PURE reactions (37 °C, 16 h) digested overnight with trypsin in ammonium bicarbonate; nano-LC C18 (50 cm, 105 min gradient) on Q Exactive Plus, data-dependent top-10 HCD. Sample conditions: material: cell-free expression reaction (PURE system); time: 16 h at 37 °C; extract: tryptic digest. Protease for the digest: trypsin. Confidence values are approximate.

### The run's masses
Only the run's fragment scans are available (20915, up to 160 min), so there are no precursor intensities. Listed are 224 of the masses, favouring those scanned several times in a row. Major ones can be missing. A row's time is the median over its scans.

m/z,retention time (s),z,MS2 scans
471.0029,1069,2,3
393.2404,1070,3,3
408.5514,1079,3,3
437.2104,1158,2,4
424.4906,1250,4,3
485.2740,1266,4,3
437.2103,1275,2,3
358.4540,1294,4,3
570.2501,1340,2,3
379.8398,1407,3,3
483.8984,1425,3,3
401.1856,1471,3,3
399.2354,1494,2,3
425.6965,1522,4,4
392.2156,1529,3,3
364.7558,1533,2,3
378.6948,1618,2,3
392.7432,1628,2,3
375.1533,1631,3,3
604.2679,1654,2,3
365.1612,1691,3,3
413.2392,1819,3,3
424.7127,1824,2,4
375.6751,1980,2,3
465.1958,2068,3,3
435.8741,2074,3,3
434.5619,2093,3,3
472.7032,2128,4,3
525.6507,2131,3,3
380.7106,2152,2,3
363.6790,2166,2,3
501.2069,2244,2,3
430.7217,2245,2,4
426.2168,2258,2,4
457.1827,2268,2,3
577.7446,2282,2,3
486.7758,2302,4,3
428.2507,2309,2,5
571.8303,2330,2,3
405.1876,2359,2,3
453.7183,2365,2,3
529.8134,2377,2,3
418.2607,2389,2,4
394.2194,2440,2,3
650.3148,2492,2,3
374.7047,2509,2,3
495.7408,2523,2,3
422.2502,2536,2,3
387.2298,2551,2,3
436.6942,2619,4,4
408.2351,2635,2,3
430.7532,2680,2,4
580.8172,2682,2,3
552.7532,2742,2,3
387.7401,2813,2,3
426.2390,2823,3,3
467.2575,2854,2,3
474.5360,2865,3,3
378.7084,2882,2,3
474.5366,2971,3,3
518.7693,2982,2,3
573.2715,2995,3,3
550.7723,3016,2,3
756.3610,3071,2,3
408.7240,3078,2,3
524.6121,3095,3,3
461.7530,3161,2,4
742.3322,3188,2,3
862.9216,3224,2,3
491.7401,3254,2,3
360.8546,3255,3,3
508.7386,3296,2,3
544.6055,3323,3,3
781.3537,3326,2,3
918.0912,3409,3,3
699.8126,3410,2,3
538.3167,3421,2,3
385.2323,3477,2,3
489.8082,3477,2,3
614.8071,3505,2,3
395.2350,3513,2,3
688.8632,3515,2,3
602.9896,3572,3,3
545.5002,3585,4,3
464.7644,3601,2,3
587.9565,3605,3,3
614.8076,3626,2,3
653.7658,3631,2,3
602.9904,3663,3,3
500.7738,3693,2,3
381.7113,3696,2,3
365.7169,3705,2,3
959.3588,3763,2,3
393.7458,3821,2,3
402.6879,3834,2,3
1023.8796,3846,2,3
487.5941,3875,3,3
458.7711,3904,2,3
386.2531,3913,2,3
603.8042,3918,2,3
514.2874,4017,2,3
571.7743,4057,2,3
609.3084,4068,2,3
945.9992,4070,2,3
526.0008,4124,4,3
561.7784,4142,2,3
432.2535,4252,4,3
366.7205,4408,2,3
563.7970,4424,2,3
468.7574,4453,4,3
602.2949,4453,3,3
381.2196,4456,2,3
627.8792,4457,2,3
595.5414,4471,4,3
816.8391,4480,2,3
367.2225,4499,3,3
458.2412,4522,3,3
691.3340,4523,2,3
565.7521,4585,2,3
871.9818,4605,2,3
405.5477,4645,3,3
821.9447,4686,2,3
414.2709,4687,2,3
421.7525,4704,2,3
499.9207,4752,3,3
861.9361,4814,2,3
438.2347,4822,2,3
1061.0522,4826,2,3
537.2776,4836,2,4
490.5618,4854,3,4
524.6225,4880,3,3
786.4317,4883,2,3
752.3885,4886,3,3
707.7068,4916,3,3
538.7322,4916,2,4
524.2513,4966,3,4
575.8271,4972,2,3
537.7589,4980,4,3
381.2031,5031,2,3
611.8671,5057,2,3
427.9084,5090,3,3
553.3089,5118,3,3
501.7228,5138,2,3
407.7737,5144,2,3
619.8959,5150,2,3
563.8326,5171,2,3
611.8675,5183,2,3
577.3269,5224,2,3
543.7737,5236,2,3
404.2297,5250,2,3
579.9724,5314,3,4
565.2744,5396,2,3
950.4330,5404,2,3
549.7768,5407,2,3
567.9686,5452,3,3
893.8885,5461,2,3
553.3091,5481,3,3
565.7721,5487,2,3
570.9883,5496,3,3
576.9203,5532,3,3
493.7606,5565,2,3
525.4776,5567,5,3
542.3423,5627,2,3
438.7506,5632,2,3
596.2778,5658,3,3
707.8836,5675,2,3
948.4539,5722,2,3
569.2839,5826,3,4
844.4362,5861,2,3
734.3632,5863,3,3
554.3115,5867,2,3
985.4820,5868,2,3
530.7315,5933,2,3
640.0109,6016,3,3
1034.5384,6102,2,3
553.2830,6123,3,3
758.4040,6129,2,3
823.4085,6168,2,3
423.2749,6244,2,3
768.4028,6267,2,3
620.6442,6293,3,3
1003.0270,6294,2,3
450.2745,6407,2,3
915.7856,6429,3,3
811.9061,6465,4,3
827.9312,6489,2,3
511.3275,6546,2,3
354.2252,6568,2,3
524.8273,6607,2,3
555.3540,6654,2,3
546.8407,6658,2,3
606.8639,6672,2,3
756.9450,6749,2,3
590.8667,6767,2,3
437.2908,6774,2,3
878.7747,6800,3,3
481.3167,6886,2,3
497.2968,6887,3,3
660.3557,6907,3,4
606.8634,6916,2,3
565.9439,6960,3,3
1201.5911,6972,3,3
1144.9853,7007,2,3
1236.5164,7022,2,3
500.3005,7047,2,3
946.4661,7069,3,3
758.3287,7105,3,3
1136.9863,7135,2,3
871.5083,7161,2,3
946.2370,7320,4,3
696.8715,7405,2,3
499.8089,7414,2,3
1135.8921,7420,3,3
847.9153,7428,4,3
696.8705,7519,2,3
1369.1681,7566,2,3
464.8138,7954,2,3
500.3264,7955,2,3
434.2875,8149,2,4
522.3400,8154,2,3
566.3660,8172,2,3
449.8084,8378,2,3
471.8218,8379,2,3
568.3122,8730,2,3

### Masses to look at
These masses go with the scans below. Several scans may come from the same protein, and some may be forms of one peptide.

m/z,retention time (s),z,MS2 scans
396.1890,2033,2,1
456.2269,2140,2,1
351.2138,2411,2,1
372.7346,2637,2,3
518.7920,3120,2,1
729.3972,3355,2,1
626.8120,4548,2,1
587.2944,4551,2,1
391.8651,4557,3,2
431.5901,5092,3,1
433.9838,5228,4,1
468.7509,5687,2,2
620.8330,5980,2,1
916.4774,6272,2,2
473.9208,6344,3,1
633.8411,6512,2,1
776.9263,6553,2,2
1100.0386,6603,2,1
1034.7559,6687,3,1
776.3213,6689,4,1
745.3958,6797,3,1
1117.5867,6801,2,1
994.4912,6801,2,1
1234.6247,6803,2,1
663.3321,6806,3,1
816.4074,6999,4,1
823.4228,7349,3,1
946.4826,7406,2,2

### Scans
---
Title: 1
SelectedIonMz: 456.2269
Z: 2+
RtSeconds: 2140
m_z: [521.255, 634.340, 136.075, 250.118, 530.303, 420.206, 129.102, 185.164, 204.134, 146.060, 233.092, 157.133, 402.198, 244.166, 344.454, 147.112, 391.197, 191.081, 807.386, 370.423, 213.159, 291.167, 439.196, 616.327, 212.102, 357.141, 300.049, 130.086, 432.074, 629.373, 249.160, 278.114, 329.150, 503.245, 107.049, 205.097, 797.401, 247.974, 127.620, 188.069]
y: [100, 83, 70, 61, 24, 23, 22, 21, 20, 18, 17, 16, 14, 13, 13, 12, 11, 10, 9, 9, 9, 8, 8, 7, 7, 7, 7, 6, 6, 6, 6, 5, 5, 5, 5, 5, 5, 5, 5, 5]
Fragment matches:
| m/z | ion |
|---|---|
| 147.112 | y1 |
| 204.134 | y2 |
| 291.167 | y3 |
| 420.206 | y4 |
| 521.255 | y5 |
| 634.340 | y6 |
| 797.401 | y7 |
| 278.114 | b2 |
| 391.197 | b3 |
| 129.102 | y1-H2O |
| 130.086 | y1-NH3 |
| 402.198 | y4-H2O |
| 503.245 | y5-H2O |
| 616.327 | y6-H2O |
| 250.118 | a2 |
| 136.075 | imm Y |
Possible peptides:
* NYITESGK [firm]
Source protein: Small ribosomal subunit protein bS18 (rpsR, P0A7T9, Escherichia coli)

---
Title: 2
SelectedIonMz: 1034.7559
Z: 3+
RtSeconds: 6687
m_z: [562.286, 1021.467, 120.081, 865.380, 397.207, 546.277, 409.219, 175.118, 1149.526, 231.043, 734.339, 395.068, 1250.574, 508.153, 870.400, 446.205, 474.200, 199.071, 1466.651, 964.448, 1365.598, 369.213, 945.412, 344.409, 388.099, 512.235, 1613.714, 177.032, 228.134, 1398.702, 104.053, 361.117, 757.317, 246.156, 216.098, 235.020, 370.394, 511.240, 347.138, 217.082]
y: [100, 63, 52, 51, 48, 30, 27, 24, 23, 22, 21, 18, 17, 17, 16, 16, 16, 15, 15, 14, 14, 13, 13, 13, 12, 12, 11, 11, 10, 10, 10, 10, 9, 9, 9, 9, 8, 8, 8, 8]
Fragment matches:
| m/z | ion |
|---|---|
| 175.118 | y1 |
| 246.156 | y2 |
| 409.219 | y3 |
| 546.277 | y4 |
| 734.339 | y6 |
| 865.380 | y7 |
| 964.448 | y8 |
| 1021.467 | y9 |
| 511.240 | y9(2+) |
| 1149.526 | y10 |
| 1250.574 | y11 |
| 1365.598 | y12 |
| 1466.651 | y13 |
| 1613.714 | y14 |
| 945.412 | y16(2+) |
| 199.071 | internal TD-H2O |
| 216.098 | internal TN |
| 217.082 | internal TD |
| 347.138 | internal MTN |
| 446.205 | internal TNMV |
| 104.053 | imm M |
| 120.081 | imm F |
Possible peptides:
* C[+305.0682]DLMTNMVFEFTDTQGVMGMHYAR [fair]
Source protein: Glycine--tRNA ligase beta subunit (glyS, P00961, Escherichia coli), if the peptide is right

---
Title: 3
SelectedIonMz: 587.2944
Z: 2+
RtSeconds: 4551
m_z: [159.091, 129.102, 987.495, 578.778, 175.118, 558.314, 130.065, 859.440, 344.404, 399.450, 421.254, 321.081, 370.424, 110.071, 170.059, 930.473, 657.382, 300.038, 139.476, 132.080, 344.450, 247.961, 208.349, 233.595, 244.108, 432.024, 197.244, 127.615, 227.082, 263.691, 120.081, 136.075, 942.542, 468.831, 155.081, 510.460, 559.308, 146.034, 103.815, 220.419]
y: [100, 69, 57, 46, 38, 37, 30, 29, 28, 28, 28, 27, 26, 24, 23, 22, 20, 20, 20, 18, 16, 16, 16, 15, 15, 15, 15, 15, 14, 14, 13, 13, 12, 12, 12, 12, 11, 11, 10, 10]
Fragment matches:
| m/z | ion |
|---|---|
| 175.118 | y1 |
| 421.254 | y3 |
| 558.314 | y4 |
| 657.382 | y5 |
| 859.440 | y7 |
| 930.473 | y8 |
| 987.495 | y9 |
| 244.108 | b2 |
| 578.778 | precursor-NH3(2+) |
| 110.071 | imm H |
| 120.081 | imm F |
| 159.091 | imm W |
Possible peptides:
* WGASDVHFVR [firm]
Source protein: Glycine--tRNA ligase beta subunit (glyS, P00961, Escherichia coli)

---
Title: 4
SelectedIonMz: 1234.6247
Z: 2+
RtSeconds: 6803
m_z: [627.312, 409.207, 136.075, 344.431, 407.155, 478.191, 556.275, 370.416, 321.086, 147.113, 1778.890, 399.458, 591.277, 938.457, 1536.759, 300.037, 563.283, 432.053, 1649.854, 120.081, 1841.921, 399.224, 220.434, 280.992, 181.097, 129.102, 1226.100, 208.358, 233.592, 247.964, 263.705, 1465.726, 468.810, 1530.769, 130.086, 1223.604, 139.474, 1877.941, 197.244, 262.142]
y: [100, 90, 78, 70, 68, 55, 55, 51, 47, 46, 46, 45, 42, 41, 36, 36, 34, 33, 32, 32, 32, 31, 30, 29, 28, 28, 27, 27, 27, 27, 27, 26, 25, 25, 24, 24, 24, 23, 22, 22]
Fragment matches:
| m/z | ion |
|---|---|
| 147.113 | y1 |
| 262.142 | y2 |
| 409.207 | y3 |
| 556.275 | y4 |
| 627.312 | y5 |
| 938.457 | y8 |
| 1223.604 | y10 |
| 1465.726 | y12 |
| 1536.759 | y13 |
| 1649.854 | y14 |
| 1778.890 | y15 |
| 1877.941 | y16 |
| 407.155 | b3 |
| 478.191 | b4 |
| 591.277 | b5 |
| 1530.769 | b13 |
| 1841.921 | b16 |
| 129.102 | y1-H2O |
| 130.086 | y1-NH3 |
| 563.283 | a5 |
| 1226.100 | precursor-NH3(2+) |
| 399.224 | internal DALV |
| 120.081 | imm F |
| 136.075 | imm Y |
Possible peptides:
* YQDALVELAELREPVDAFFDK [firm]
Source protein: Glycine--tRNA ligase beta subunit (glyS, P00961, Escherichia coli)

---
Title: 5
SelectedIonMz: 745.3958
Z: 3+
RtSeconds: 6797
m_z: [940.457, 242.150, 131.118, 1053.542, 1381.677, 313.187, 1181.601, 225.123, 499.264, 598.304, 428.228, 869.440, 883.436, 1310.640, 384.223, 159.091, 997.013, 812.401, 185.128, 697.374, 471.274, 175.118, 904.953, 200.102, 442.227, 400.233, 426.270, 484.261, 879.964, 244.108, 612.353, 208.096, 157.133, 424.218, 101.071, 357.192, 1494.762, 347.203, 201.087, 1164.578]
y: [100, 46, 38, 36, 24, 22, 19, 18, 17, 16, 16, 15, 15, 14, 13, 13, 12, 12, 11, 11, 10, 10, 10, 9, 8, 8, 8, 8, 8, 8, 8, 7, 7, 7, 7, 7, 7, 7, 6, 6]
Fragment matches:
| m/z | ion |
|---|---|
| 175.118 | y1 |
| 347.203 | y3 |
| 484.261 | y4 |
| 598.304 | y5 |
| 697.374 | y6 |
| 812.401 | y7 |
| 883.436 | y8 |
| 940.457 | y9 |
| 1053.542 | y10 |
| 1181.601 | y11 |
| 1310.640 | y12 |
| 1381.677 | y13 |
| 1494.762 | y14 |
| 869.440 | y16(2+) |
| 904.953 | y17(2+) |
| 997.013 | y19(2+) |
| 242.150 | b2 |
| 313.187 | b3 |
| 426.270 | b4 |
| 1164.578 | y11-NH3 |
| 225.123 | b2-NH3 |
| 157.133 | internal AL-CO |
| 185.128 | internal AL |
| 200.102 | internal QA |
| 201.087 | internal AE |
| 244.108 | internal GW |
| 357.192 | internal GWI |
| 384.223 | internal QALA |
| 428.228 | internal LAGW |
| 442.227 | internal IAEQ |
| 101.071 | imm Q |
| 159.091 | imm W |
Possible peptides:
* IQALAGWIAEQIGADVNHATR [firm]
Source protein: Glycine--tRNA ligase beta subunit (glyS, P00961, Escherichia coli)

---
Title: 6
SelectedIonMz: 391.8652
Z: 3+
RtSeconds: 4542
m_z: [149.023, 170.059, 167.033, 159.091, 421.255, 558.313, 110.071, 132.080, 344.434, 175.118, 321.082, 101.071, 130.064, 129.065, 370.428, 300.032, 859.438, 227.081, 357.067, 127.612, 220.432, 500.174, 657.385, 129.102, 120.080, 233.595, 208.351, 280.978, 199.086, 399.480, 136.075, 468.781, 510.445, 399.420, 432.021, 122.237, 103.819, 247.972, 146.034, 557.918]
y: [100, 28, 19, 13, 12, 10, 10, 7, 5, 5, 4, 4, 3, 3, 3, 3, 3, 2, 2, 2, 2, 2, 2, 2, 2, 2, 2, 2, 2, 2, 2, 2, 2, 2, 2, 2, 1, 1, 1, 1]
The same neutral mass as scan 3, at another charge and at about the same time. Recurring here: that scan's y1, y3, y4, y5 and y7.
Fragment matches:
| m/z | ion |
|---|---|
| 175.118 | y1 |
| 421.255 | y3 |
| 558.313 | y4 |
| 657.385 | y5 |
| 859.438 | y7 |
| 110.071 | imm H |
| 120.080 | imm F |
| 159.091 | imm W |
Possible peptides:
* WGASDVHFVR [good]
Source protein: Glycine--tRNA ligase beta subunit (glyS, P00961, Escherichia coli)

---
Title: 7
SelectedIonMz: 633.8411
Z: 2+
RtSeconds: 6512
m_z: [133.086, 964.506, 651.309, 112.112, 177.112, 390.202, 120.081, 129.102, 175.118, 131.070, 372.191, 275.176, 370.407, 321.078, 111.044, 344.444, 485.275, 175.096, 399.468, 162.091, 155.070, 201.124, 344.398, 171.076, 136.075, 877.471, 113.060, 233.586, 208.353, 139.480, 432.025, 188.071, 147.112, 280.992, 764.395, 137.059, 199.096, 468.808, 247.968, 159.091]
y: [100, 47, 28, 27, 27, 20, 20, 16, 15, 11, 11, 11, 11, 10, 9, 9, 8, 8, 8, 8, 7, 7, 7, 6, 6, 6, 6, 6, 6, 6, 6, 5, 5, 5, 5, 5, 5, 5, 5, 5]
Fragment matches:
| m/z | ion |
|---|---|
| 175.118 | y1 |
| 651.309 | y5 |
| 764.395 | y6 |
| 877.471 | y7 |
| 964.506 | y8 |
| 390.202 | b3 |
| 372.191 | b3-H2O |
| 485.275 | b4-H2O |
| 162.091 | a1 |
| 275.176 | a2 |
| 136.075 | imm Y |
Possible peptides:
* [+26.0157]-YLSLLPYTDR [good]
Source protein: Small ribosomal subunit protein bS18 (rpsR, P0A7T9, Escherichia coli)

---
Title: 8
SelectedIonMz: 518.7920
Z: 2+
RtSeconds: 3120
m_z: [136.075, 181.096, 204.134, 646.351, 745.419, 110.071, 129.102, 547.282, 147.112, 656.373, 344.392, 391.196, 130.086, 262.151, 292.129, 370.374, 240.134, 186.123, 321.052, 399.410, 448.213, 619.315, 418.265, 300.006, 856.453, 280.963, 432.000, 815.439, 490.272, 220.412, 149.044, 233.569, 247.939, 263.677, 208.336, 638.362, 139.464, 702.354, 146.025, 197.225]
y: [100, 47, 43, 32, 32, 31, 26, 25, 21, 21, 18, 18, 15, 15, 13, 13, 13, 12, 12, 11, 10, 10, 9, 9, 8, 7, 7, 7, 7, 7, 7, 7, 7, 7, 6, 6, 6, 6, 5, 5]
Fragment matches: no assignments
Possible peptides: none found

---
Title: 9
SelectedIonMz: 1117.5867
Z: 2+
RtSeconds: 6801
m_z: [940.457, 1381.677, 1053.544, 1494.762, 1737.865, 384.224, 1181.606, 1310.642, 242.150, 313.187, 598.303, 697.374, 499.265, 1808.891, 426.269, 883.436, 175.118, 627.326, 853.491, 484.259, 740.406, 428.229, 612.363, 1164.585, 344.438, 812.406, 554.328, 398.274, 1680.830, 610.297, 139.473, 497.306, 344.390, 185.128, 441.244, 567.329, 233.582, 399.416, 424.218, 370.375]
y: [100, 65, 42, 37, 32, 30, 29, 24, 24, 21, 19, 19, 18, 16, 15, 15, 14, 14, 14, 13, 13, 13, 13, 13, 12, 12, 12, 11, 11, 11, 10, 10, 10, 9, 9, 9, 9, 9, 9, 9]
The same neutral mass as scan 5, at another charge and at about the same time. Recurring here: scan 5's y7, y8, y9, y10, y11, y12, y13 and y14.
Fragment matches:
| m/z | ion |
|---|---|
| 175.118 | y1 |
| 484.259 | y4 |
| 598.303 | y5 |
| 697.374 | y6 |
| 812.406 | y7 |
| 883.436 | y8 |
| 940.457 | y9 |
| 1053.544 | y10 |
| 1181.606 | y11 |
| 1310.642 | y12 |
| 1381.677 | y13 |
| 1494.762 | y14 |
| 1680.830 | y15 |
| 1737.865 | y16 |
| 1808.891 | y17 |
| 242.150 | b2 |
| 313.187 | b3 |
| 426.269 | b4 |
| 497.306 | b5 |
| 554.328 | b6 |
| 740.406 | b7 |
| 853.491 | b8 |
| 398.274 | a4 |
| 185.128 | internal AL |
| 384.224 | internal QALA |
| 428.229 | internal LAGW |
Possible peptides:
* IQALAGWIAEQIGADVNHATR [firm]
Source protein: Glycine--tRNA ligase beta subunit (glyS, P00961, Escherichia coli)

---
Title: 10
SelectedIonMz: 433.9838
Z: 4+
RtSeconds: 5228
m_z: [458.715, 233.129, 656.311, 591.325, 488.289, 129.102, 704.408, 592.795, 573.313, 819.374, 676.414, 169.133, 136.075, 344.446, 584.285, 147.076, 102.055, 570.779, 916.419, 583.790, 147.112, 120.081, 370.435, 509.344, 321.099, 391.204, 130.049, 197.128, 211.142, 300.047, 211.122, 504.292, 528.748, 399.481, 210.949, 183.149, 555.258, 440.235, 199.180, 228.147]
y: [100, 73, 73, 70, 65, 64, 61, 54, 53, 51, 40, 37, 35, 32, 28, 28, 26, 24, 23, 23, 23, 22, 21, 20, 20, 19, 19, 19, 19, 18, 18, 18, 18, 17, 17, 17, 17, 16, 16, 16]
Fragment matches:
| m/z | ion |
|---|---|
| 147.076 | y1 |
| 440.235 | y3 |
| 555.258 | y4 |
| 656.311 | y5 |
| 819.374 | y6 |
| 916.419 | y7 |
| 458.715 | y7(2+) |
| 228.147 | b2 |
| 391.204 | b3 |
| 504.292 | b4 |
| 591.325 | b5 |
| 704.408 | b6 |
| 130.049 | y1-NH3 |
| 211.122 | b2-NH3 |
| 573.313 | b5-H2O |
| 676.414 | a6 |
| 183.149 | internal LP-CO |
| 211.142 | internal LP |
| 136.075 | imm Y |
Possible peptides:
* ARYLSLLPYTDRHQ [firm]
Source protein: Small ribosomal subunit protein bS18 (rpsR, P0A7T9, Escherichia coli)

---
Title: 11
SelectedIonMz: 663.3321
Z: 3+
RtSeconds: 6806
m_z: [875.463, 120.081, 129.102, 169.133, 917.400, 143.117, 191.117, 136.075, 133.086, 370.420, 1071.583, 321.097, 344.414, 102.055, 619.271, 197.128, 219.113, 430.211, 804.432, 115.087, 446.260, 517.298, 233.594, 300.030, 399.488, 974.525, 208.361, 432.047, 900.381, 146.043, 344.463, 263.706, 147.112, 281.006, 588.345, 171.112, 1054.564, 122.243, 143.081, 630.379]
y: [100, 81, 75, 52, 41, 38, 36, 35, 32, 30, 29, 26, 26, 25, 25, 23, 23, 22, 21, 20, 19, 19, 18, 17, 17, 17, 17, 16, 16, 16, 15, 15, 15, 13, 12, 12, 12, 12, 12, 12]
Fragment matches:
| m/z | ion |
|---|---|
| 147.112 | y1 |
| 446.260 | y4 |
| 517.298 | y5 |
| 630.379 | y6 |
| 804.432 | y8 |
| 875.463 | y9 |
| 974.525 | y10 |
| 1071.583 | y11 |
| 219.113 | b2 |
| 619.271 | b6 |
| 917.400 | b9 |
| 129.102 | y1-H2O |
| 1054.564 | y11-NH3 |
| 900.381 | b9-NH3 |
| 191.117 | a2 |
| 143.117 | internal VA-CO |
| 169.133 | internal PV-CO |
| 171.112 | internal VA |
| 197.128 | internal PV |
| 120.081 | imm F |
Possible peptides:
* FAGDDLPSNPVACALAIADK [firm]
Source protein: Glycine--tRNA ligase beta subunit (glyS, P00961, Escherichia coli)

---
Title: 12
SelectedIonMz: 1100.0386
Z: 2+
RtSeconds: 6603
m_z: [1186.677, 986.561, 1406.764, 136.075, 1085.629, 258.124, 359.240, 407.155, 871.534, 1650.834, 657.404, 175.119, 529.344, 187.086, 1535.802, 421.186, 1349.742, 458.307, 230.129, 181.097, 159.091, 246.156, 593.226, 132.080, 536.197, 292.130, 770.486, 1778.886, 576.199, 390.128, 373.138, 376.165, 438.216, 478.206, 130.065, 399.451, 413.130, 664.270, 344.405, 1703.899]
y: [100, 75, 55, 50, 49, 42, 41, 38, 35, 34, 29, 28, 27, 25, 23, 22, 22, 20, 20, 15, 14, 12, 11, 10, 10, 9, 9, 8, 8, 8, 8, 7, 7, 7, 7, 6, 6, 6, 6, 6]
Fragment matches:
| m/z | ion |
|---|---|
| 175.119 | y1 |
| 246.156 | y2 |
| 359.240 | y3 |
| 458.307 | y4 |
| 529.344 | y5 |
| 657.404 | y6 |
| 770.486 | y7 |
| 871.534 | y8 |
| 986.561 | y9 |
| 1085.629 | y10 |
| 1186.677 | y11 |
| 1349.742 | y12 |
| 1406.764 | y13 |
| 1535.802 | y14 |
| 1650.834 | y15 |
| 1778.886 | y16 |
| 258.124 | b2 |
| 421.186 | b3 |
| 664.270 | b5 |
| 230.129 | a2 |
| 292.130 | internal YQ |
| 407.155 | internal YQD |
| 478.206 | internal WYQ |
| 536.197 | internal YQDE |
| 136.075 | imm Y |
| 159.091 | imm W |
Possible peptides:
* AWYQDEGYTVDTIQAVLAR [firm]
Source protein: Glycine--tRNA ligase beta subunit (glyS, P00961, Escherichia coli)

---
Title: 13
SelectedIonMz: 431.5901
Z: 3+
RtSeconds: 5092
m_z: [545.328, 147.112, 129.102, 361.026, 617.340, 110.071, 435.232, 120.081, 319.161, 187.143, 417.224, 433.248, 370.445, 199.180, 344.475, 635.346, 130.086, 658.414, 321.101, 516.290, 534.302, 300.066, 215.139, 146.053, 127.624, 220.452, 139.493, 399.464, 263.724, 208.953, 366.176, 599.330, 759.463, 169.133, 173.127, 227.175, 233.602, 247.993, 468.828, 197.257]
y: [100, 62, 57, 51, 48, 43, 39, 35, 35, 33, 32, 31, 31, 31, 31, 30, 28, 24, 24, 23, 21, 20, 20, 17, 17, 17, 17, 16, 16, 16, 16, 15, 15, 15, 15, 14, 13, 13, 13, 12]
Fragment matches:
| m/z | ion |
|---|---|
| 147.112 | y1 |
| 319.161 | y3 |
| 545.328 | y5 |
| 658.414 | y6 |
| 759.463 | y7 |
| 435.232 | b4 |
| 534.302 | b5 |
| 635.346 | b6 |
| 129.102 | y1-H2O |
| 130.086 | y1-NH3 |
| 417.224 | b4-H2O |
| 516.290 | b5-H2O |
| 617.340 | b6-H2O |
| 169.133 | a2 |
| 187.143 | internal TL-CO |
| 199.180 | internal LL-CO |
| 215.139 | internal TL |
| 227.175 | internal LL |
| 110.071 | imm H |
Possible peptides:
* PVHTVTLLLGDK [firm]
Source protein: Glycine--tRNA ligase beta subunit (glyS, P00961, Escherichia coli)

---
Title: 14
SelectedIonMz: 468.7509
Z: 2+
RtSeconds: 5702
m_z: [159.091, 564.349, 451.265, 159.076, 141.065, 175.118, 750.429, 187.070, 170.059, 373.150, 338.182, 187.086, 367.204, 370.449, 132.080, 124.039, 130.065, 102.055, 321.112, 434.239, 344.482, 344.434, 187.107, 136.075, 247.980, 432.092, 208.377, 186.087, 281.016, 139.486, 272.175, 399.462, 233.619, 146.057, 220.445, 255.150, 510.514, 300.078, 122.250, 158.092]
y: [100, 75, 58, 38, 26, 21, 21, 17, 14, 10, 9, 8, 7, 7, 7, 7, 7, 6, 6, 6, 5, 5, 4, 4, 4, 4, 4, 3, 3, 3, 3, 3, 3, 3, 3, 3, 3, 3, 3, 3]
Fragment matches:
| m/z | ion |
|---|---|
| 175.118 | y1 |
| 338.182 | y2 |
| 451.265 | y3 |
| 564.349 | y4 |
| 750.429 | y5 |
| 187.070 | b2 |
| 373.150 | b3 |
| 158.092 | y1-NH3 |
| 434.239 | y3-NH3 |
| 367.204 | y5-NH3(2+) |
| 159.076 | a2 |
| 102.055 | imm E |
| 136.075 | imm Y |
| 159.091 | imm W |
Possible peptides:
* GEWLLYR [firm]
Source protein: Glycine--tRNA ligase beta subunit (glyS, P00961, Escherichia coli)

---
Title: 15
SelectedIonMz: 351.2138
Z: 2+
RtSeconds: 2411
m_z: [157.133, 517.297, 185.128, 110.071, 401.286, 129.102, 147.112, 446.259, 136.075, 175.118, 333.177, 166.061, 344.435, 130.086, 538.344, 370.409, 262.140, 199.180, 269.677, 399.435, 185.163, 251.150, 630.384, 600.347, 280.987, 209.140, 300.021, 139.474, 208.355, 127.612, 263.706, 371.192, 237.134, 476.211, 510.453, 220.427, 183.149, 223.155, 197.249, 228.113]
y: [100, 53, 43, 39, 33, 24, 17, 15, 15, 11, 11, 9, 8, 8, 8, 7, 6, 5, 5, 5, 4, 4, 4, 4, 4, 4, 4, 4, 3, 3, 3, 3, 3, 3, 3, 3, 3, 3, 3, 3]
Against scan 11, the neutral mass is about 1286.56 Da lighter. The peaks in common include that scan's y1, y4, y5 and y6.
Fragment matches:
| m/z | ion |
|---|---|
| 147.112 | y1 |
| 262.140 | y2 |
| 333.177 | y3 |
| 446.259 | y4 |
| 517.297 | y5 |
| 630.384 | y6 |
| 185.128 | b2 |
| 129.102 | y1-H2O |
| 130.086 | y1-NH3 |
| 157.133 | a2 |
| 371.192 | internal AIAD |
Possible peptides:
* ALAIADK [firm]
Source protein: Glycine--tRNA ligase beta subunit (glyS, P00961, Escherichia coli)

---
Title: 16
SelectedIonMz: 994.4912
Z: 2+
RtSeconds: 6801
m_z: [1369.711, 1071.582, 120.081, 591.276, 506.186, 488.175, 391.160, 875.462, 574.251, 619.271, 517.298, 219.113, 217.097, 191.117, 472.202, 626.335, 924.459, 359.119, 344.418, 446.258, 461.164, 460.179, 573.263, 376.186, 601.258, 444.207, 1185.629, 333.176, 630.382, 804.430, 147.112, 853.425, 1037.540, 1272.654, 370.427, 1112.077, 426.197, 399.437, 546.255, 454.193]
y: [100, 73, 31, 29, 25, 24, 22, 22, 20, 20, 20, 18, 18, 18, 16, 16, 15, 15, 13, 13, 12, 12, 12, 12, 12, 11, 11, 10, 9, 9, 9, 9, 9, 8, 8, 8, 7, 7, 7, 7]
The same neutral mass as scan 11, at another charge and at about the same time. Shared peaks include scan 11's b6, y1, y4, y5, y6, y8, y9 and y11.
Fragment matches:
| m/z | ion |
|---|---|
| 147.112 | y1 |
| 333.176 | y3 |
| 446.258 | y4 |
| 517.298 | y5 |
| 630.382 | y6 |
| 804.430 | y8 |
| 875.462 | y9 |
| 1071.582 | y11 |
| 1185.629 | y12 |
| 1272.654 | y13 |
| 1369.711 | y14 |
| 219.113 | b2 |
| 391.160 | b4 |
| 506.186 | b5 |
| 619.271 | b6 |
| 488.175 | b5-H2O |
| 601.258 | b6-H2O |
| 191.117 | a2 |
| 591.276 | a6 |
| 359.119 | internal AGDD |
| 120.081 | imm F |
Possible peptides:
* FAGDDLPSNPVACALAIADK [firm]
Source protein: Glycine--tRNA ligase beta subunit (glyS, P00961, Escherichia coli)

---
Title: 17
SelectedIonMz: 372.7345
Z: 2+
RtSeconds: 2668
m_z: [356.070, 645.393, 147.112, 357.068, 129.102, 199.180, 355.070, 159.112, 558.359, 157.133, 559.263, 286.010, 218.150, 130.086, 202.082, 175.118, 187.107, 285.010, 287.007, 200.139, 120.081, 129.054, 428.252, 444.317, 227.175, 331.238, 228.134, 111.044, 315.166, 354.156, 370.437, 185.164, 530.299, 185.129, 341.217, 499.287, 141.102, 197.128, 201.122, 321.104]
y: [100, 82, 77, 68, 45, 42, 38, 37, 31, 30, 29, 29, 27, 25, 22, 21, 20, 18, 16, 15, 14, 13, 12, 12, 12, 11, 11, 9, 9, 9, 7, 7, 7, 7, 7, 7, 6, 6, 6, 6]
Fragment matches:
| m/z | ion |
|---|---|
| 147.112 | y1 |
| 218.150 | y2 |
| 331.238 | y3 |
| 444.317 | y4 |
| 558.359 | y5 |
| 645.393 | y6 |
| 187.107 | b2 |
| 129.102 | y1-H2O |
| 130.086 | y1-NH3 |
| 200.139 | y2-H2O |
| 201.122 | y2-NH3 |
| 159.112 | a2 |
| 315.166 | internal SNI |
| 341.217 | internal NIL |
| 428.252 | internal SNIL |
Possible peptides:
* VSNILAK [firm]
Source protein: Glycine--tRNA ligase beta subunit (glyS, P00961, Escherichia coli)

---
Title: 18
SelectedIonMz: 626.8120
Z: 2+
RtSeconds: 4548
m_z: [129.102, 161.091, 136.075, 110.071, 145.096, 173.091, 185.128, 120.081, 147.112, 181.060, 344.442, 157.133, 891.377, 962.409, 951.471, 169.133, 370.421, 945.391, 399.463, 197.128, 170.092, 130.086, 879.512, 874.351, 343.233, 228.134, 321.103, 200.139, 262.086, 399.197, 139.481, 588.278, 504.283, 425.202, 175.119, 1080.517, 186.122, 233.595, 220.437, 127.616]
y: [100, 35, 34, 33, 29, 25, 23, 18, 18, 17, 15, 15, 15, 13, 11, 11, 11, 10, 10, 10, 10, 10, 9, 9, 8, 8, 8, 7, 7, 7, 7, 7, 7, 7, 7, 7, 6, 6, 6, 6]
Fragment matches:
| m/z | ion |
|---|---|
| 147.112 | y1 |
| 425.202 | y3 |
| 951.471 | y8 |
| 1080.517 | y9 |
| 173.091 | b2 |
| 129.102 | y1-H2O |
| 130.086 | y1-NH3 |
| 145.096 | a2 |
| 136.075 | imm Y |
Possible peptides:
* TAEGVQEIDYK [tentative]
Source protein: Small ribosomal subunit protein bS18 (rpsR, P0A7T9, Escherichia coli), if the peptide is right

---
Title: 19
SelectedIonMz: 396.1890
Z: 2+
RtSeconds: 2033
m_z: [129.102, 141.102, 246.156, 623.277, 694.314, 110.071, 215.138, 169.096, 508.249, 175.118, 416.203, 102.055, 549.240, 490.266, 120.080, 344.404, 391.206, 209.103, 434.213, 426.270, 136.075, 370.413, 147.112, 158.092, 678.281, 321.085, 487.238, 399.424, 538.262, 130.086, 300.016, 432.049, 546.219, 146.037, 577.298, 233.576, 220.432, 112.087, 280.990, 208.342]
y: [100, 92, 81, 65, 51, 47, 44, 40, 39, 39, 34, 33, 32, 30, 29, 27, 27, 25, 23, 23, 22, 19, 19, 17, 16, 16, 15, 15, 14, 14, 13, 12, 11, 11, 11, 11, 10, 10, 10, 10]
Fragment matches:
| m/z | ion |
|---|---|
| 175.118 | y1 |
| 246.156 | y2 |
| 508.249 | y4 |
| 623.277 | y5 |
| 694.314 | y6 |
| 169.096 | b2 |
| 546.219 | b5 |
| 158.092 | y1-NH3 |
| 141.102 | a2 |
| 112.087 | imm R-NH3 |
| 120.080 | imm F |
Possible peptides:
* PADFDAR [firm]
Source protein: Glycine--tRNA ligase beta subunit (glyS, P00961, Escherichia coli)

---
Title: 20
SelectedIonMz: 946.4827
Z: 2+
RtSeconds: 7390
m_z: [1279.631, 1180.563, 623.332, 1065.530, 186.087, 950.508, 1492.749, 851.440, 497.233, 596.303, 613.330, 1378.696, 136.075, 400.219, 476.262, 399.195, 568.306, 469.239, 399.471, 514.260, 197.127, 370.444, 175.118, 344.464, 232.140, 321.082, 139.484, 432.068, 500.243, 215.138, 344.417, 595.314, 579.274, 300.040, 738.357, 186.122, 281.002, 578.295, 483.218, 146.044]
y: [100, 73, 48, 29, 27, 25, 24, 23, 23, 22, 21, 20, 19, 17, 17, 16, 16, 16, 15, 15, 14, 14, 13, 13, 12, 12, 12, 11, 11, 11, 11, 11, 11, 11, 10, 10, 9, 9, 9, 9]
Fragment matches:
| m/z | ion |
|---|---|
| 175.118 | y1 |
| 232.140 | y2 |
| 476.262 | y4 |
| 623.332 | y5 |
| 738.357 | y6 |
| 851.440 | y7 |
| 950.508 | y8 |
| 1065.530 | y9 |
| 1180.563 | y10 |
| 1279.631 | y11 |
| 1378.696 | y12 |
| 1492.749 | y13 |
| 215.138 | b2 |
| 400.219 | b4 |
| 514.260 | b5 |
| 613.330 | b6 |
| 197.127 | b2-H2O |
| 497.233 | b5-NH3 |
| 595.314 | b6-H2O |
| 596.303 | b6-NH3 |
| 186.087 | internal NA |
| 399.195 | internal NANV |
Possible peptides:
* LTNANVVDDVIDFMLGR [firm]
Source protein: Glycine--tRNA ligase beta subunit (glyS, P00961, Escherichia coli)

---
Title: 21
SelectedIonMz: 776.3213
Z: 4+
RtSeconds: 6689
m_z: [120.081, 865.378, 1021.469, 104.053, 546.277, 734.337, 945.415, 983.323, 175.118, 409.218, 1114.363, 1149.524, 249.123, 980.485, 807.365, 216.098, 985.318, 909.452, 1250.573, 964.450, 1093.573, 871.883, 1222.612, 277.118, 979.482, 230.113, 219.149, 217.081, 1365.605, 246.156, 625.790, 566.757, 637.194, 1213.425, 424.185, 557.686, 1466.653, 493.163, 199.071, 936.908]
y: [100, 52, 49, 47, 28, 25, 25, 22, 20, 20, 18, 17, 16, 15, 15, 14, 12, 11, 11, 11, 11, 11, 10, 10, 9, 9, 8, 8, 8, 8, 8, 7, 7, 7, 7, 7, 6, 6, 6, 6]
Fragment matches:
| m/z | ion |
|---|---|
| 175.118 | y1 |
| 246.156 | y2 |
| 409.218 | y3 |
| 546.277 | y4 |
| 734.337 | y6 |
| 865.378 | y7 |
| 964.450 | y8 |
| 1021.469 | y9 |
| 1149.524 | y10 |
| 1250.573 | y11 |
| 625.790 | y11(2+) |
| 1365.605 | y12 |
| 1466.653 | y13 |
| 807.365 | y14(2+) |
| 871.883 | y15(2+) |
| 945.415 | y16(2+) |
| 637.194 | b3 |
| 983.323 | b6 |
| 1114.363 | b7 |
| 1213.425 | b8 |
| 566.757 | y10-NH3(2+) |
| 936.908 | y16-NH3(2+) |
| 199.071 | internal TD-H2O |
| 216.098 | internal TN |
| 217.081 | internal TD |
| 230.113 | internal TQ |
| 249.123 | internal FT |
| 277.118 | internal FE |
| 424.185 | internal FEF |
| 104.053 | imm M |
| 120.081 | imm F |
Possible peptides:
* C[+305.0682]DLMTNMVFEFTDTQGVMGMHYAR [good]
Source protein: Glycine--tRNA ligase beta subunit (glyS, P00961, Escherichia coli)

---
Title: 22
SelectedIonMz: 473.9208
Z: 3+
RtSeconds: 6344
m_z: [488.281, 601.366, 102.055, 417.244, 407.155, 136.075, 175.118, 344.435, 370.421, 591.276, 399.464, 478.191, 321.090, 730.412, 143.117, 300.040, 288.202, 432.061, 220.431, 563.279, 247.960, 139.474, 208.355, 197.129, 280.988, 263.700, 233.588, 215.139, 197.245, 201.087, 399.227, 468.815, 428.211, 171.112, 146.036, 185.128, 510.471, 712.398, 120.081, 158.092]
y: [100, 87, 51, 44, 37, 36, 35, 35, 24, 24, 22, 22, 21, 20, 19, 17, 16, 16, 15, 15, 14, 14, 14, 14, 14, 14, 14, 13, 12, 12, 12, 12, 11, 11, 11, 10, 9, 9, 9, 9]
Against scan 4, the neutral mass is about 1048.49 Da lighter. Recurring here: scan 4's b3, b4 and b5. Shifted by that mass: that scan's y14 to 601.366 (y5 here), y15 to 730.412 (y6 here).
Fragment matches:
| m/z | ion |
|---|---|
| 175.118 | y1 |
| 288.202 | y2 |
| 417.244 | y3 |
| 488.281 | y4 |
| 601.366 | y5 |
| 730.412 | y6 |
| 407.155 | b3 |
| 478.191 | b4 |
| 591.276 | b5 |
| 158.092 | y1-NH3 |
| 712.398 | y6-H2O |
| 563.279 | a5 |
| 185.128 | internal AL |
| 201.087 | internal AE |
| 428.211 | internal QDAL |
| 102.055 | imm E |
| 136.075 | imm Y |
Possible peptides:
* YQDALVELAELR [firm]
Source protein: Glycine--tRNA ligase beta subunit (glyS, P00961, Escherichia coli)

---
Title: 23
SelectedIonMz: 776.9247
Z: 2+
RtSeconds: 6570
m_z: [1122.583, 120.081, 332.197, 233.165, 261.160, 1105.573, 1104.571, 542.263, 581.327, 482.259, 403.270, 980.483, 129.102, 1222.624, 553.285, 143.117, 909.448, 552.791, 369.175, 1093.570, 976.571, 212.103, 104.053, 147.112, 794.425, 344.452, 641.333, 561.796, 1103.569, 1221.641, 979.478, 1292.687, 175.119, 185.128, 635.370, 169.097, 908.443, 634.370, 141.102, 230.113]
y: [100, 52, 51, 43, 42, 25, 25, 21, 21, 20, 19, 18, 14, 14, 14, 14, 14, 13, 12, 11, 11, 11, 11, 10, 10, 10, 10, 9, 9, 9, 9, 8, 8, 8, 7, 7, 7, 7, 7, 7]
Fragment matches:
| m/z | ion |
|---|---|
| 147.112 | y1 |
| 542.263 | y4 |
| 641.333 | y5 |
| 1122.583 | y10 |
| 561.796 | y10(2+) |
| 1221.641 | y11 |
| 1292.687 | y12 |
| 261.160 | b2 |
| 332.197 | b3 |
| 129.102 | y1-H2O |
| 1104.571 | y10-H2O |
| 1105.573 | y10-NH3 |
| 552.791 | y10-H2O(2+) |
| 553.285 | y10-NH3(2+) |
| 233.165 | a2 |
| 141.102 | internal PA-CO |
| 169.097 | internal PA |
| 185.128 | internal LA |
| 369.175 | internal PAEA |
| 482.259 | internal PAEAL |
| 581.327 | internal PAEALV |
| 104.053 | imm M |
| 120.081 | imm F |
Possible peptides:
* FLAVPAEALVYTMK [good]
Source protein: Glycine--tRNA ligase beta subunit (glyS, P00961, Escherichia coli)

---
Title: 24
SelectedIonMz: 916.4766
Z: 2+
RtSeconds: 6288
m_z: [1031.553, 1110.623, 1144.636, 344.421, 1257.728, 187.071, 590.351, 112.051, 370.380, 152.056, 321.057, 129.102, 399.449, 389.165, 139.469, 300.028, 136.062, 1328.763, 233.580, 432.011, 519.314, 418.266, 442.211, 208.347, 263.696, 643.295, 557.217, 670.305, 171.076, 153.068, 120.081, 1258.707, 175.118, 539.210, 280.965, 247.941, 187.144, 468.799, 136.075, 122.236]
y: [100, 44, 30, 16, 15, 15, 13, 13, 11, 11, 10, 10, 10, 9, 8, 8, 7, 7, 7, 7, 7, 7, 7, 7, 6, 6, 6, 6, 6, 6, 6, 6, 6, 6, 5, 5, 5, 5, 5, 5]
Fragment matches:
| m/z | ion |
|---|---|
| 418.266 | y4 |
| 519.314 | y5 |
| 590.351 | y6 |
| 1031.553 | y10 |
| 1144.636 | y11 |
| 1257.728 | y12 |
| 1328.763 | y13 |
| 187.071 | b2 |
| 129.102 | y1-H2O |
| 557.217 | b6-H2O |
| 670.305 | b7-H2O |
| 389.165 | internal STEA |
| 442.211 | internal PNMV |
Possible peptides:
* GESTEALLPNMVATSLAK [good]
Source protein: Glycine--tRNA ligase beta subunit (glyS, P00961, Escherichia coli)

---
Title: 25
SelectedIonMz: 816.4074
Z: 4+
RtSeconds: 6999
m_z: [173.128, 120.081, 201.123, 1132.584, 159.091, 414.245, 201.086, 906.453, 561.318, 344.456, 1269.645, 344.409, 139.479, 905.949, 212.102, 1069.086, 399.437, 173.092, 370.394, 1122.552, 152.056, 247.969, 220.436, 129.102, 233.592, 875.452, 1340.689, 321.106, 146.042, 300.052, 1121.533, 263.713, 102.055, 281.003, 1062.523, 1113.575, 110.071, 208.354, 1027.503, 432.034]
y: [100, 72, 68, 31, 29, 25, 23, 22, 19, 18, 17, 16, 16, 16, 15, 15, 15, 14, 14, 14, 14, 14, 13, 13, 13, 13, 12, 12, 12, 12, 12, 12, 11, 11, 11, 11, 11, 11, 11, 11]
Fragment matches:
| m/z | ion |
|---|---|
| 414.245 | y4 |
| 561.318 | y5 |
| 875.452 | y7 |
| 1132.584 | y10 |
| 1269.645 | y11 |
| 1340.689 | y12 |
| 905.949 | y17(2+) |
| 1062.523 | y20(2+) |
| 201.123 | b2 |
| 1121.533 | b11-H2O |
| 173.128 | a2 |
| 173.092 | internal TA |
| 201.086 | internal AE |
| 102.055 | imm E |
| 110.071 | imm H |
| 120.081 | imm F |
| 159.091 | imm W |
| 906.453 | y17(2+) iso1 |
Possible peptides:
* SLAESFAANFTAELDNAGLAHGTVQWFAAPR [good]
Source protein: Glycine--tRNA ligase beta subunit (glyS, P00961, Escherichia coli)

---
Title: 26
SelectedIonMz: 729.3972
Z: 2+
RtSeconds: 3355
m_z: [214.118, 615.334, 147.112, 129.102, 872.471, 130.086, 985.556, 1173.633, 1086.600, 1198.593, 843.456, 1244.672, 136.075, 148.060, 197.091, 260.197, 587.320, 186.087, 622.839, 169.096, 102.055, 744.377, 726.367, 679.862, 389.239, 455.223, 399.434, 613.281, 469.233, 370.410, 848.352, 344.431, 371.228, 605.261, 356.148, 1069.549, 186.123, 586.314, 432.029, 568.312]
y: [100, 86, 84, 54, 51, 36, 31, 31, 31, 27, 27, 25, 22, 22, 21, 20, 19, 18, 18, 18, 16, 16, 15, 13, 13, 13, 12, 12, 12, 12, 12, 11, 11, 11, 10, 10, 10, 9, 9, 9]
Fragment matches:
| m/z | ion |
|---|---|
| 147.112 | y1 |
| 260.197 | y2 |
| 389.239 | y3 |
| 615.334 | y5 |
| 744.377 | y6 |
| 872.471 | y7 |
| 985.556 | y8 |
| 1086.600 | y9 |
| 1173.633 | y10 |
| 587.320 | y10(2+) |
| 1244.672 | y11 |
| 622.839 | y11(2+) |
| 679.862 | y12(2+) |
| 214.118 | b2 |
| 586.314 | b6 |
| 843.456 | b8 |
| 1069.549 | b10 |
| 1198.593 | b11 |
| 129.102 | y1-H2O |
| 130.086 | y1-NH3 |
| 371.228 | y3-H2O |
| 726.367 | y6-H2O |
| 197.091 | b2-NH3 |
| 455.223 | b5-H2O |
| 568.312 | b6-H2O |
| 186.123 | a2 |
| 186.087 | internal NA |
| 102.055 | imm E |
Possible peptides:
* VNASTLKEPEEIK [firm]
Source protein: Glycine--tRNA ligase beta subunit (glyS, P00961, Escherichia coli)

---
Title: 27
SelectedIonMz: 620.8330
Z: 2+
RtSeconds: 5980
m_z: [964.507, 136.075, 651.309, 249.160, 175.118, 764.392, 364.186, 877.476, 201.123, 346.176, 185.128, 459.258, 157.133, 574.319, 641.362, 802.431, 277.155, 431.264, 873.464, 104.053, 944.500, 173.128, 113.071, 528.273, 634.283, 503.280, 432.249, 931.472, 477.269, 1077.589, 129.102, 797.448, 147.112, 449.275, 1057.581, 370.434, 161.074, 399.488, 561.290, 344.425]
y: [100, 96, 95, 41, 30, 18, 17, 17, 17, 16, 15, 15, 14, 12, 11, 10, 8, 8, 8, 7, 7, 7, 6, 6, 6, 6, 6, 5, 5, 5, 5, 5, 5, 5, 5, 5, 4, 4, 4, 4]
Compared with scan 7, the neutral mass is about 26.02 Da lighter. The peaks in common include scan 7's y1, y5, y6, y7 and y8. Shifted by that mass: that scan's b3 to 364.186.
Fragment matches:
| m/z | ion |
|---|---|
| 175.118 | y1 |
| 651.309 | y5 |
| 764.392 | y6 |
| 877.476 | y7 |
| 964.507 | y8 |
| 1077.589 | y9 |
| 277.155 | b2 |
| 364.186 | b3 |
| 477.269 | b4 |
| 634.283 | y5-NH3 |
| 346.176 | b3-H2O |
| 459.258 | b4-H2O |
| 249.160 | a2 |
| 449.275 | a4 |
| 173.128 | internal LS-CO |
| 201.123 | internal LS |
| 136.075 | imm Y |
Possible peptides:
* YLSLLPYTDR [firm]
Source protein: Small ribosomal subunit protein bS18 (rpsR, P0A7T9, Escherichia coli)
Likely co-fragmented peptide: AILAAAGIAEDVK, charge 2, m/z 621.36; its peaks: y1 147.112, b2 185.128, y5 561.290, y8 802.431, y9 873.464, y10 944.500, y11 1057.581

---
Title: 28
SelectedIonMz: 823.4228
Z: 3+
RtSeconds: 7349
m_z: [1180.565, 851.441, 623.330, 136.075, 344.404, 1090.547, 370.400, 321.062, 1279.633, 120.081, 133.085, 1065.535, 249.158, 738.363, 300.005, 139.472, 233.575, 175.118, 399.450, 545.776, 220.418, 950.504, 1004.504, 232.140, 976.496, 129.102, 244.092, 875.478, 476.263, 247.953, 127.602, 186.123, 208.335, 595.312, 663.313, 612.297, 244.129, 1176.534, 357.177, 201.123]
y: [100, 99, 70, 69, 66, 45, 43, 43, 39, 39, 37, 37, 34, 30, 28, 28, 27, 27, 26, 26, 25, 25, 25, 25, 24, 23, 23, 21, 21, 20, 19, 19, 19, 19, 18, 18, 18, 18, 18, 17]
Against scan 20, the neutral mass is about 576.30 Da heavier. Recurring here: scan 20's y4, y5, y6, y7, y8, y9, y10 and y11. Moved by the same mass: scan 20's b4 to 976.496 (b9 here), b5 to 1090.547 (b10 here).
Fragment matches:
| m/z | ion |
|---|---|
| 175.118 | y1 |
| 232.140 | y2 |
| 476.263 | y4 |
| 623.330 | y5 |
| 738.363 | y6 |
| 851.441 | y7 |
| 950.504 | y8 |
| 1065.535 | y9 |
| 1180.565 | y10 |
| 1279.633 | y11 |
| 976.496 | b9 |
| 1090.547 | b10 |
| 545.776 | b10(2+) |
| 595.312 | b11(2+) |
| 249.158 | a2 |
| 244.129 | internal DK |
| 120.081 | imm F |
| 136.075 | imm Y |
Possible peptides:
* LYGDKLTNANVVDDVIDFMLGR [firm]
Source protein: Glycine--tRNA ligase beta subunit (glyS, P00961, Escherichia coli)

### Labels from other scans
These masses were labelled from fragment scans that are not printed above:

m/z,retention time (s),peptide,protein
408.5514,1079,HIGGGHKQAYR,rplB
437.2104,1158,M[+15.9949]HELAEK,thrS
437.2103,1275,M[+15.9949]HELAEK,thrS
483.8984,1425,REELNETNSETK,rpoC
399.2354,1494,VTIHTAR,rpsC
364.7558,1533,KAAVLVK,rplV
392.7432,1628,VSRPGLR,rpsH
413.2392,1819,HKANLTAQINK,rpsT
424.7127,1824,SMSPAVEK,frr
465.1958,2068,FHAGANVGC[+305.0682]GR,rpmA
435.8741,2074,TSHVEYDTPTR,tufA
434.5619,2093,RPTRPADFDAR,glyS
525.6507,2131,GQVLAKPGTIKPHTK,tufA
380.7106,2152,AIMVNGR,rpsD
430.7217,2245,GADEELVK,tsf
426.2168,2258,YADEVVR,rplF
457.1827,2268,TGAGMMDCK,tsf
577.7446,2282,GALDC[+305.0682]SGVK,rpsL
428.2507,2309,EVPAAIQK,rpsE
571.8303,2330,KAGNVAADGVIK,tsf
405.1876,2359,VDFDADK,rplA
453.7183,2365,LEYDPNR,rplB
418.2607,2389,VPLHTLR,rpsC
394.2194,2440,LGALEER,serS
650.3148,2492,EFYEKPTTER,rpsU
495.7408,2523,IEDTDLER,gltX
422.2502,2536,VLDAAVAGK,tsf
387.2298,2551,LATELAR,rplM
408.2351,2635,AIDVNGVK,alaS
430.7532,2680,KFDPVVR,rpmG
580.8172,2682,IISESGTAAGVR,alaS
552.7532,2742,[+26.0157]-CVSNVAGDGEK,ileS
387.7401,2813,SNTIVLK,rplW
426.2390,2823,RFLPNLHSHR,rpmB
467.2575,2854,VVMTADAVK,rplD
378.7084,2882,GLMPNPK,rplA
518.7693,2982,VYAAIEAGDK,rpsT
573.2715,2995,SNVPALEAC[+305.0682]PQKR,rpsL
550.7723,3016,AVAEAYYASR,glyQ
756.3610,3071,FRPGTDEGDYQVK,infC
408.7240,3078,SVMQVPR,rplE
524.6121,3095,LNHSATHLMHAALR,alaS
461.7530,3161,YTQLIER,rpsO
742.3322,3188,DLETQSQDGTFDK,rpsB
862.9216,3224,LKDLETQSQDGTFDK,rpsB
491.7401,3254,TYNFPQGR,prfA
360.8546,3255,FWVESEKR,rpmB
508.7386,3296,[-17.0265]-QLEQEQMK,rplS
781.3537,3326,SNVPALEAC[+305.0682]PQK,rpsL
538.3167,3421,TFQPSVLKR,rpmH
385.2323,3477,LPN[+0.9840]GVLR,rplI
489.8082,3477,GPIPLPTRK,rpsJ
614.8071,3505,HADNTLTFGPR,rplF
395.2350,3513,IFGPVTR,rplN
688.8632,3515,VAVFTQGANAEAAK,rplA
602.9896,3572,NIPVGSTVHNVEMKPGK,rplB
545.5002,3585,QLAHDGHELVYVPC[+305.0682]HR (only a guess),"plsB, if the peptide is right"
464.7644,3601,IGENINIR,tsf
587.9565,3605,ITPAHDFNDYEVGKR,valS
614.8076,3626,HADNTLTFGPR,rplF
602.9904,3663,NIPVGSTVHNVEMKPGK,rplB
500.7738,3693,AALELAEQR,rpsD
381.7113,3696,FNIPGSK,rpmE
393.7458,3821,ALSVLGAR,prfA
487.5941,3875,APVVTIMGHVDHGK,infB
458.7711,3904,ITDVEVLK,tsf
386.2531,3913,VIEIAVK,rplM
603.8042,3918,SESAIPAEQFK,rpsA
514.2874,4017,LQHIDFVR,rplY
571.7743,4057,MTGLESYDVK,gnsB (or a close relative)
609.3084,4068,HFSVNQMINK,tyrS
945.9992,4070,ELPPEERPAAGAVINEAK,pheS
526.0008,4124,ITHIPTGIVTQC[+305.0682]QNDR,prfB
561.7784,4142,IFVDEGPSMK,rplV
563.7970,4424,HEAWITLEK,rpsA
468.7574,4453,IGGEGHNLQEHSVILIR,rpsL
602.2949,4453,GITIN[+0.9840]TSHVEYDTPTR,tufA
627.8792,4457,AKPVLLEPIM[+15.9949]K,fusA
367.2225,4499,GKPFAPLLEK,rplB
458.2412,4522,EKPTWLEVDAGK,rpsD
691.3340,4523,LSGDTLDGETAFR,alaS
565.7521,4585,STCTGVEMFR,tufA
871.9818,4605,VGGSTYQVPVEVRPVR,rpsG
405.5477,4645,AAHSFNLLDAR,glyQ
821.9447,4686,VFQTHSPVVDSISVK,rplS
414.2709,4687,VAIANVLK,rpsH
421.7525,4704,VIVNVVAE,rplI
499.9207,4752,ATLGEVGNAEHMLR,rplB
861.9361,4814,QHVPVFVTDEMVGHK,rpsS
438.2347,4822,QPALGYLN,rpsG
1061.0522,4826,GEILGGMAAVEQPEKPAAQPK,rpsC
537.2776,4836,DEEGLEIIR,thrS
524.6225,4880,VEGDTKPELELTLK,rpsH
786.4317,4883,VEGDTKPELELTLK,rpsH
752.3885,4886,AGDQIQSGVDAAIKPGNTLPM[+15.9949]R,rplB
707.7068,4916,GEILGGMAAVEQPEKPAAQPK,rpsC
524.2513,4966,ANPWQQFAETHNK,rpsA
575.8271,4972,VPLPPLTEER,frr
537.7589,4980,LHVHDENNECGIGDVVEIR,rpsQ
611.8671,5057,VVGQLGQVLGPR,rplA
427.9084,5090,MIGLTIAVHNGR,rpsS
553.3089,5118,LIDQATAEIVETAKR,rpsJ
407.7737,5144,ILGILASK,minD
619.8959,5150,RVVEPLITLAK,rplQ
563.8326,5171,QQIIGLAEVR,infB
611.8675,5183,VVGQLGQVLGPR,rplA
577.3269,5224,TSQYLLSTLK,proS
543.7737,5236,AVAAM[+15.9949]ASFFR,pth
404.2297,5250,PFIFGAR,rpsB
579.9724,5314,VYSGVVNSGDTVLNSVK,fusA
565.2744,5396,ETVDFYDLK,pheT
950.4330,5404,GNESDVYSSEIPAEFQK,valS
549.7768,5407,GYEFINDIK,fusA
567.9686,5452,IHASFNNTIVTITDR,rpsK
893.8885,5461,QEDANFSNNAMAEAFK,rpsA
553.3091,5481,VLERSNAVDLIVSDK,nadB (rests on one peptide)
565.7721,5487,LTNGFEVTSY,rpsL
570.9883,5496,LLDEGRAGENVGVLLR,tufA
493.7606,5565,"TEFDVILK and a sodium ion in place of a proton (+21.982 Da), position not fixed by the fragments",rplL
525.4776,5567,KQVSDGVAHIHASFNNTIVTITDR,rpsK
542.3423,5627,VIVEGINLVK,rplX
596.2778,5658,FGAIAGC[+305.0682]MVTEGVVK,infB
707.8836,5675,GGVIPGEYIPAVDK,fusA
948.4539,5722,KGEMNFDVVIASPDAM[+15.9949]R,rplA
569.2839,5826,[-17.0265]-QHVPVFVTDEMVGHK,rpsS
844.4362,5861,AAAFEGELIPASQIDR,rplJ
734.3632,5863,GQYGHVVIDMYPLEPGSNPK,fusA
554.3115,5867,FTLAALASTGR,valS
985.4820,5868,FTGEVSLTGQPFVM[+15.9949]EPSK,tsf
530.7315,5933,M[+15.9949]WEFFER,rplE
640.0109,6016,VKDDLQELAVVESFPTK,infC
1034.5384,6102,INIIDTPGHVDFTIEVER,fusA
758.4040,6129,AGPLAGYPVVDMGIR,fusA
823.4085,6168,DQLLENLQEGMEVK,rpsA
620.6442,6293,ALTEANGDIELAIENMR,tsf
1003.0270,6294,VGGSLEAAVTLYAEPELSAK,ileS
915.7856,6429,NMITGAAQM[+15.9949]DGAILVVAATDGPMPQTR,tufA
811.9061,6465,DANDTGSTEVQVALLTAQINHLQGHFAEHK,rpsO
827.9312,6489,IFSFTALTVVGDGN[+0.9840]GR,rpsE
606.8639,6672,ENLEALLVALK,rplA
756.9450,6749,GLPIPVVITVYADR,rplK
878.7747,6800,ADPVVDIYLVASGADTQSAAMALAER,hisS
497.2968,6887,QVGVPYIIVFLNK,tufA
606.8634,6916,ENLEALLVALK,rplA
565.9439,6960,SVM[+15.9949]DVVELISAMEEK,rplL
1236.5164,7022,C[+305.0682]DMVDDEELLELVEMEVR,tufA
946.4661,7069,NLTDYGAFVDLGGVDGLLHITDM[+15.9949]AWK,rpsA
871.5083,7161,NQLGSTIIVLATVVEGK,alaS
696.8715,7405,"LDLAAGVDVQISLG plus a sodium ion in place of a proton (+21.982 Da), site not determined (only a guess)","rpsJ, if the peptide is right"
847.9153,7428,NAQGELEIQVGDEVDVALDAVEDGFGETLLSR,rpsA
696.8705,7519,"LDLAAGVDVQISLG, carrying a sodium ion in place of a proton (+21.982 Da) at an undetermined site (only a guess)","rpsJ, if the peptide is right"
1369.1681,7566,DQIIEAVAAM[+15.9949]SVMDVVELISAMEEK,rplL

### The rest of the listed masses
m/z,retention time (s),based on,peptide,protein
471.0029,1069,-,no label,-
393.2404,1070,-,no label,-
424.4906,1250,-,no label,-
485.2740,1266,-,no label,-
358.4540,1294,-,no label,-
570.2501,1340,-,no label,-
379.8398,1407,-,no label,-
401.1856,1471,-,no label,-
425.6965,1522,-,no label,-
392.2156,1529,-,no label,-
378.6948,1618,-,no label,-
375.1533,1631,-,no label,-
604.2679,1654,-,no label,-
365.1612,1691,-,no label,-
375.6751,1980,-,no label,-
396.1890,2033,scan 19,PADFDAR,glyS
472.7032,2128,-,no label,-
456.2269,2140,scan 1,NYITESGK,rpsR
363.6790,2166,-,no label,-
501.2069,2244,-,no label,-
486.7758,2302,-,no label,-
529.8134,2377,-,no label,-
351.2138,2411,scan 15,ALAIADK,glyS
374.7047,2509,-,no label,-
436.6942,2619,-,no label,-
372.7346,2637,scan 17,VSNILAK,glyS
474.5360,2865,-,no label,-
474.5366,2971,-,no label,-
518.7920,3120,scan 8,no label,-
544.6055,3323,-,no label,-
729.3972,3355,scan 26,VNASTLKEPEEIK,glyS
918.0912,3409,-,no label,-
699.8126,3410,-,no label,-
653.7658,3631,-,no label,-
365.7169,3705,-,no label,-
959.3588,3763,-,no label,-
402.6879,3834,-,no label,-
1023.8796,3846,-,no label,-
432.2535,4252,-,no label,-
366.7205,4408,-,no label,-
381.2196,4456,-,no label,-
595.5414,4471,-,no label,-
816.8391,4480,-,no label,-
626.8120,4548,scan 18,TAEGVQEIDYK (uncertain),"rpsR, if the peptide is right"
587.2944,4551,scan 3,WGASDVHFVR,glyS
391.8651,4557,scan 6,WGASDVHFVR,glyS
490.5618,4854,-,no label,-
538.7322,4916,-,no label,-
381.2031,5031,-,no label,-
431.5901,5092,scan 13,PVHTVTLLLGDK,glyS
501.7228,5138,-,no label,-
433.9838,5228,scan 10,ARYLSLLPYTDRHQ,rpsR
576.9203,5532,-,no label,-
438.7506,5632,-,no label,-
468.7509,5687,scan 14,GEWLLYR,glyS
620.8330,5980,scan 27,YLSLLPYTDR,rpsR
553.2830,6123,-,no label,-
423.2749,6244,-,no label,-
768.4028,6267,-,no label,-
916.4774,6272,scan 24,GESTEALLPNMVATSLAK,glyS
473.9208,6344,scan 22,YQDALVELAELR,glyS
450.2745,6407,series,"likely an ethoxylated polymer, one of a series 44.026 Da apart in neutral mass",-
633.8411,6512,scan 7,[+26.0157]-YLSLLPYTDR,rpsR
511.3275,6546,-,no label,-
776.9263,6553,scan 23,FLAVPAEALVYTMK,glyS
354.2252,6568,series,"likely an ethoxylated polymer, one of a series 44.026 Da apart in neutral mass",-
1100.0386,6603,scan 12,AWYQDEGYTVDTIQAVLAR,glyS
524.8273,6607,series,"likely an ethoxylated polymer, one of a series 44.026 Da apart in neutral mass",-
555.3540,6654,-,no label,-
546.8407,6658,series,"likely an ethoxylated polymer, one of a series 44.026 Da apart in neutral mass",-
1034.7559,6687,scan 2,C[+305.0682]DLMTNMVFEFTDTQGVMGMHYAR (uncertain),"glyS, if the peptide is right"
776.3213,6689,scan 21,C[+305.0682]DLMTNMVFEFTDTQGVMGMHYAR,glyS
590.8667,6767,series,"likely an ethoxylated polymer, one of a series 44.026 Da apart in neutral mass",-
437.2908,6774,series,"likely an ethoxylated polymer, one of a series 44.026 Da apart in neutral mass",-
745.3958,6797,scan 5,IQALAGWIAEQIGADVNHATR,glyS
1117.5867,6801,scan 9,IQALAGWIAEQIGADVNHATR,glyS
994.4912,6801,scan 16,FAGDDLPSNPVACALAIADK,glyS
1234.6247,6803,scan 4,YQDALVELAELREPVDAFFDK,glyS
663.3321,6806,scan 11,FAGDDLPSNPVACALAIADK,glyS
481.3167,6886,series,"likely an ethoxylated polymer, one of a series 44.026 Da apart in neutral mass",-
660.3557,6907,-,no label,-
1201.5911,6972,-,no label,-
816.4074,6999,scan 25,SLAESFAANFTAELDNAGLAHGTVQWFAAPR,glyS
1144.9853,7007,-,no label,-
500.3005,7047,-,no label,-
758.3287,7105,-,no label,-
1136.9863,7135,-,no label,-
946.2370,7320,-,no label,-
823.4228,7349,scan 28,LYGDKLTNANVVDDVIDFMLGR,glyS
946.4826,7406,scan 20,LTNANVVDDVIDFMLGR,glyS
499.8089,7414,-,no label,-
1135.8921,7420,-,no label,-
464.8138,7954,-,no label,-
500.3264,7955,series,"likely an ethoxylated polymer, one of a series 44.026 Da apart in neutral mass",-
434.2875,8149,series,"likely an ethoxylated polymer, one of a series 44.026 Da apart in neutral mass",-
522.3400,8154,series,"likely an ethoxylated polymer, one of a series 44.026 Da apart in neutral mass",-
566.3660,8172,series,"likely an ethoxylated polymer, one of a series 44.026 Da apart in neutral mass",-
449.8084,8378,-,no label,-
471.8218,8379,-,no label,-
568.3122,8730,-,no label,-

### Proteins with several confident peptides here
- Scans 1, 7, 10 and 27: 3 peptides of Small ribosomal subunit protein bS18 (rpsR, P0A7T9, Escherichia coli). These scans cover residues 31-38 and 62-75 of its 75 residues. Scan 18 may belong here too.
- Scans 3, 4, 5, 6, 9, 11, 12, 13, 14, 15, 16, 17, 19, 20, 21, 22, 23, 24, 25, 26 and 28: 18 peptides of Glycine--tRNA ligase beta subunit (glyS, P00961, Escherichia coli). These scans cover residues 22-52, 113-119, 124-141, 150-171, 269-282, 368-388, 395-418, 438-457, 510-531, 534-552, 557-563, 586-592, 601-613 and 634-654 of its 689 residues. Scan 2 may belong here too.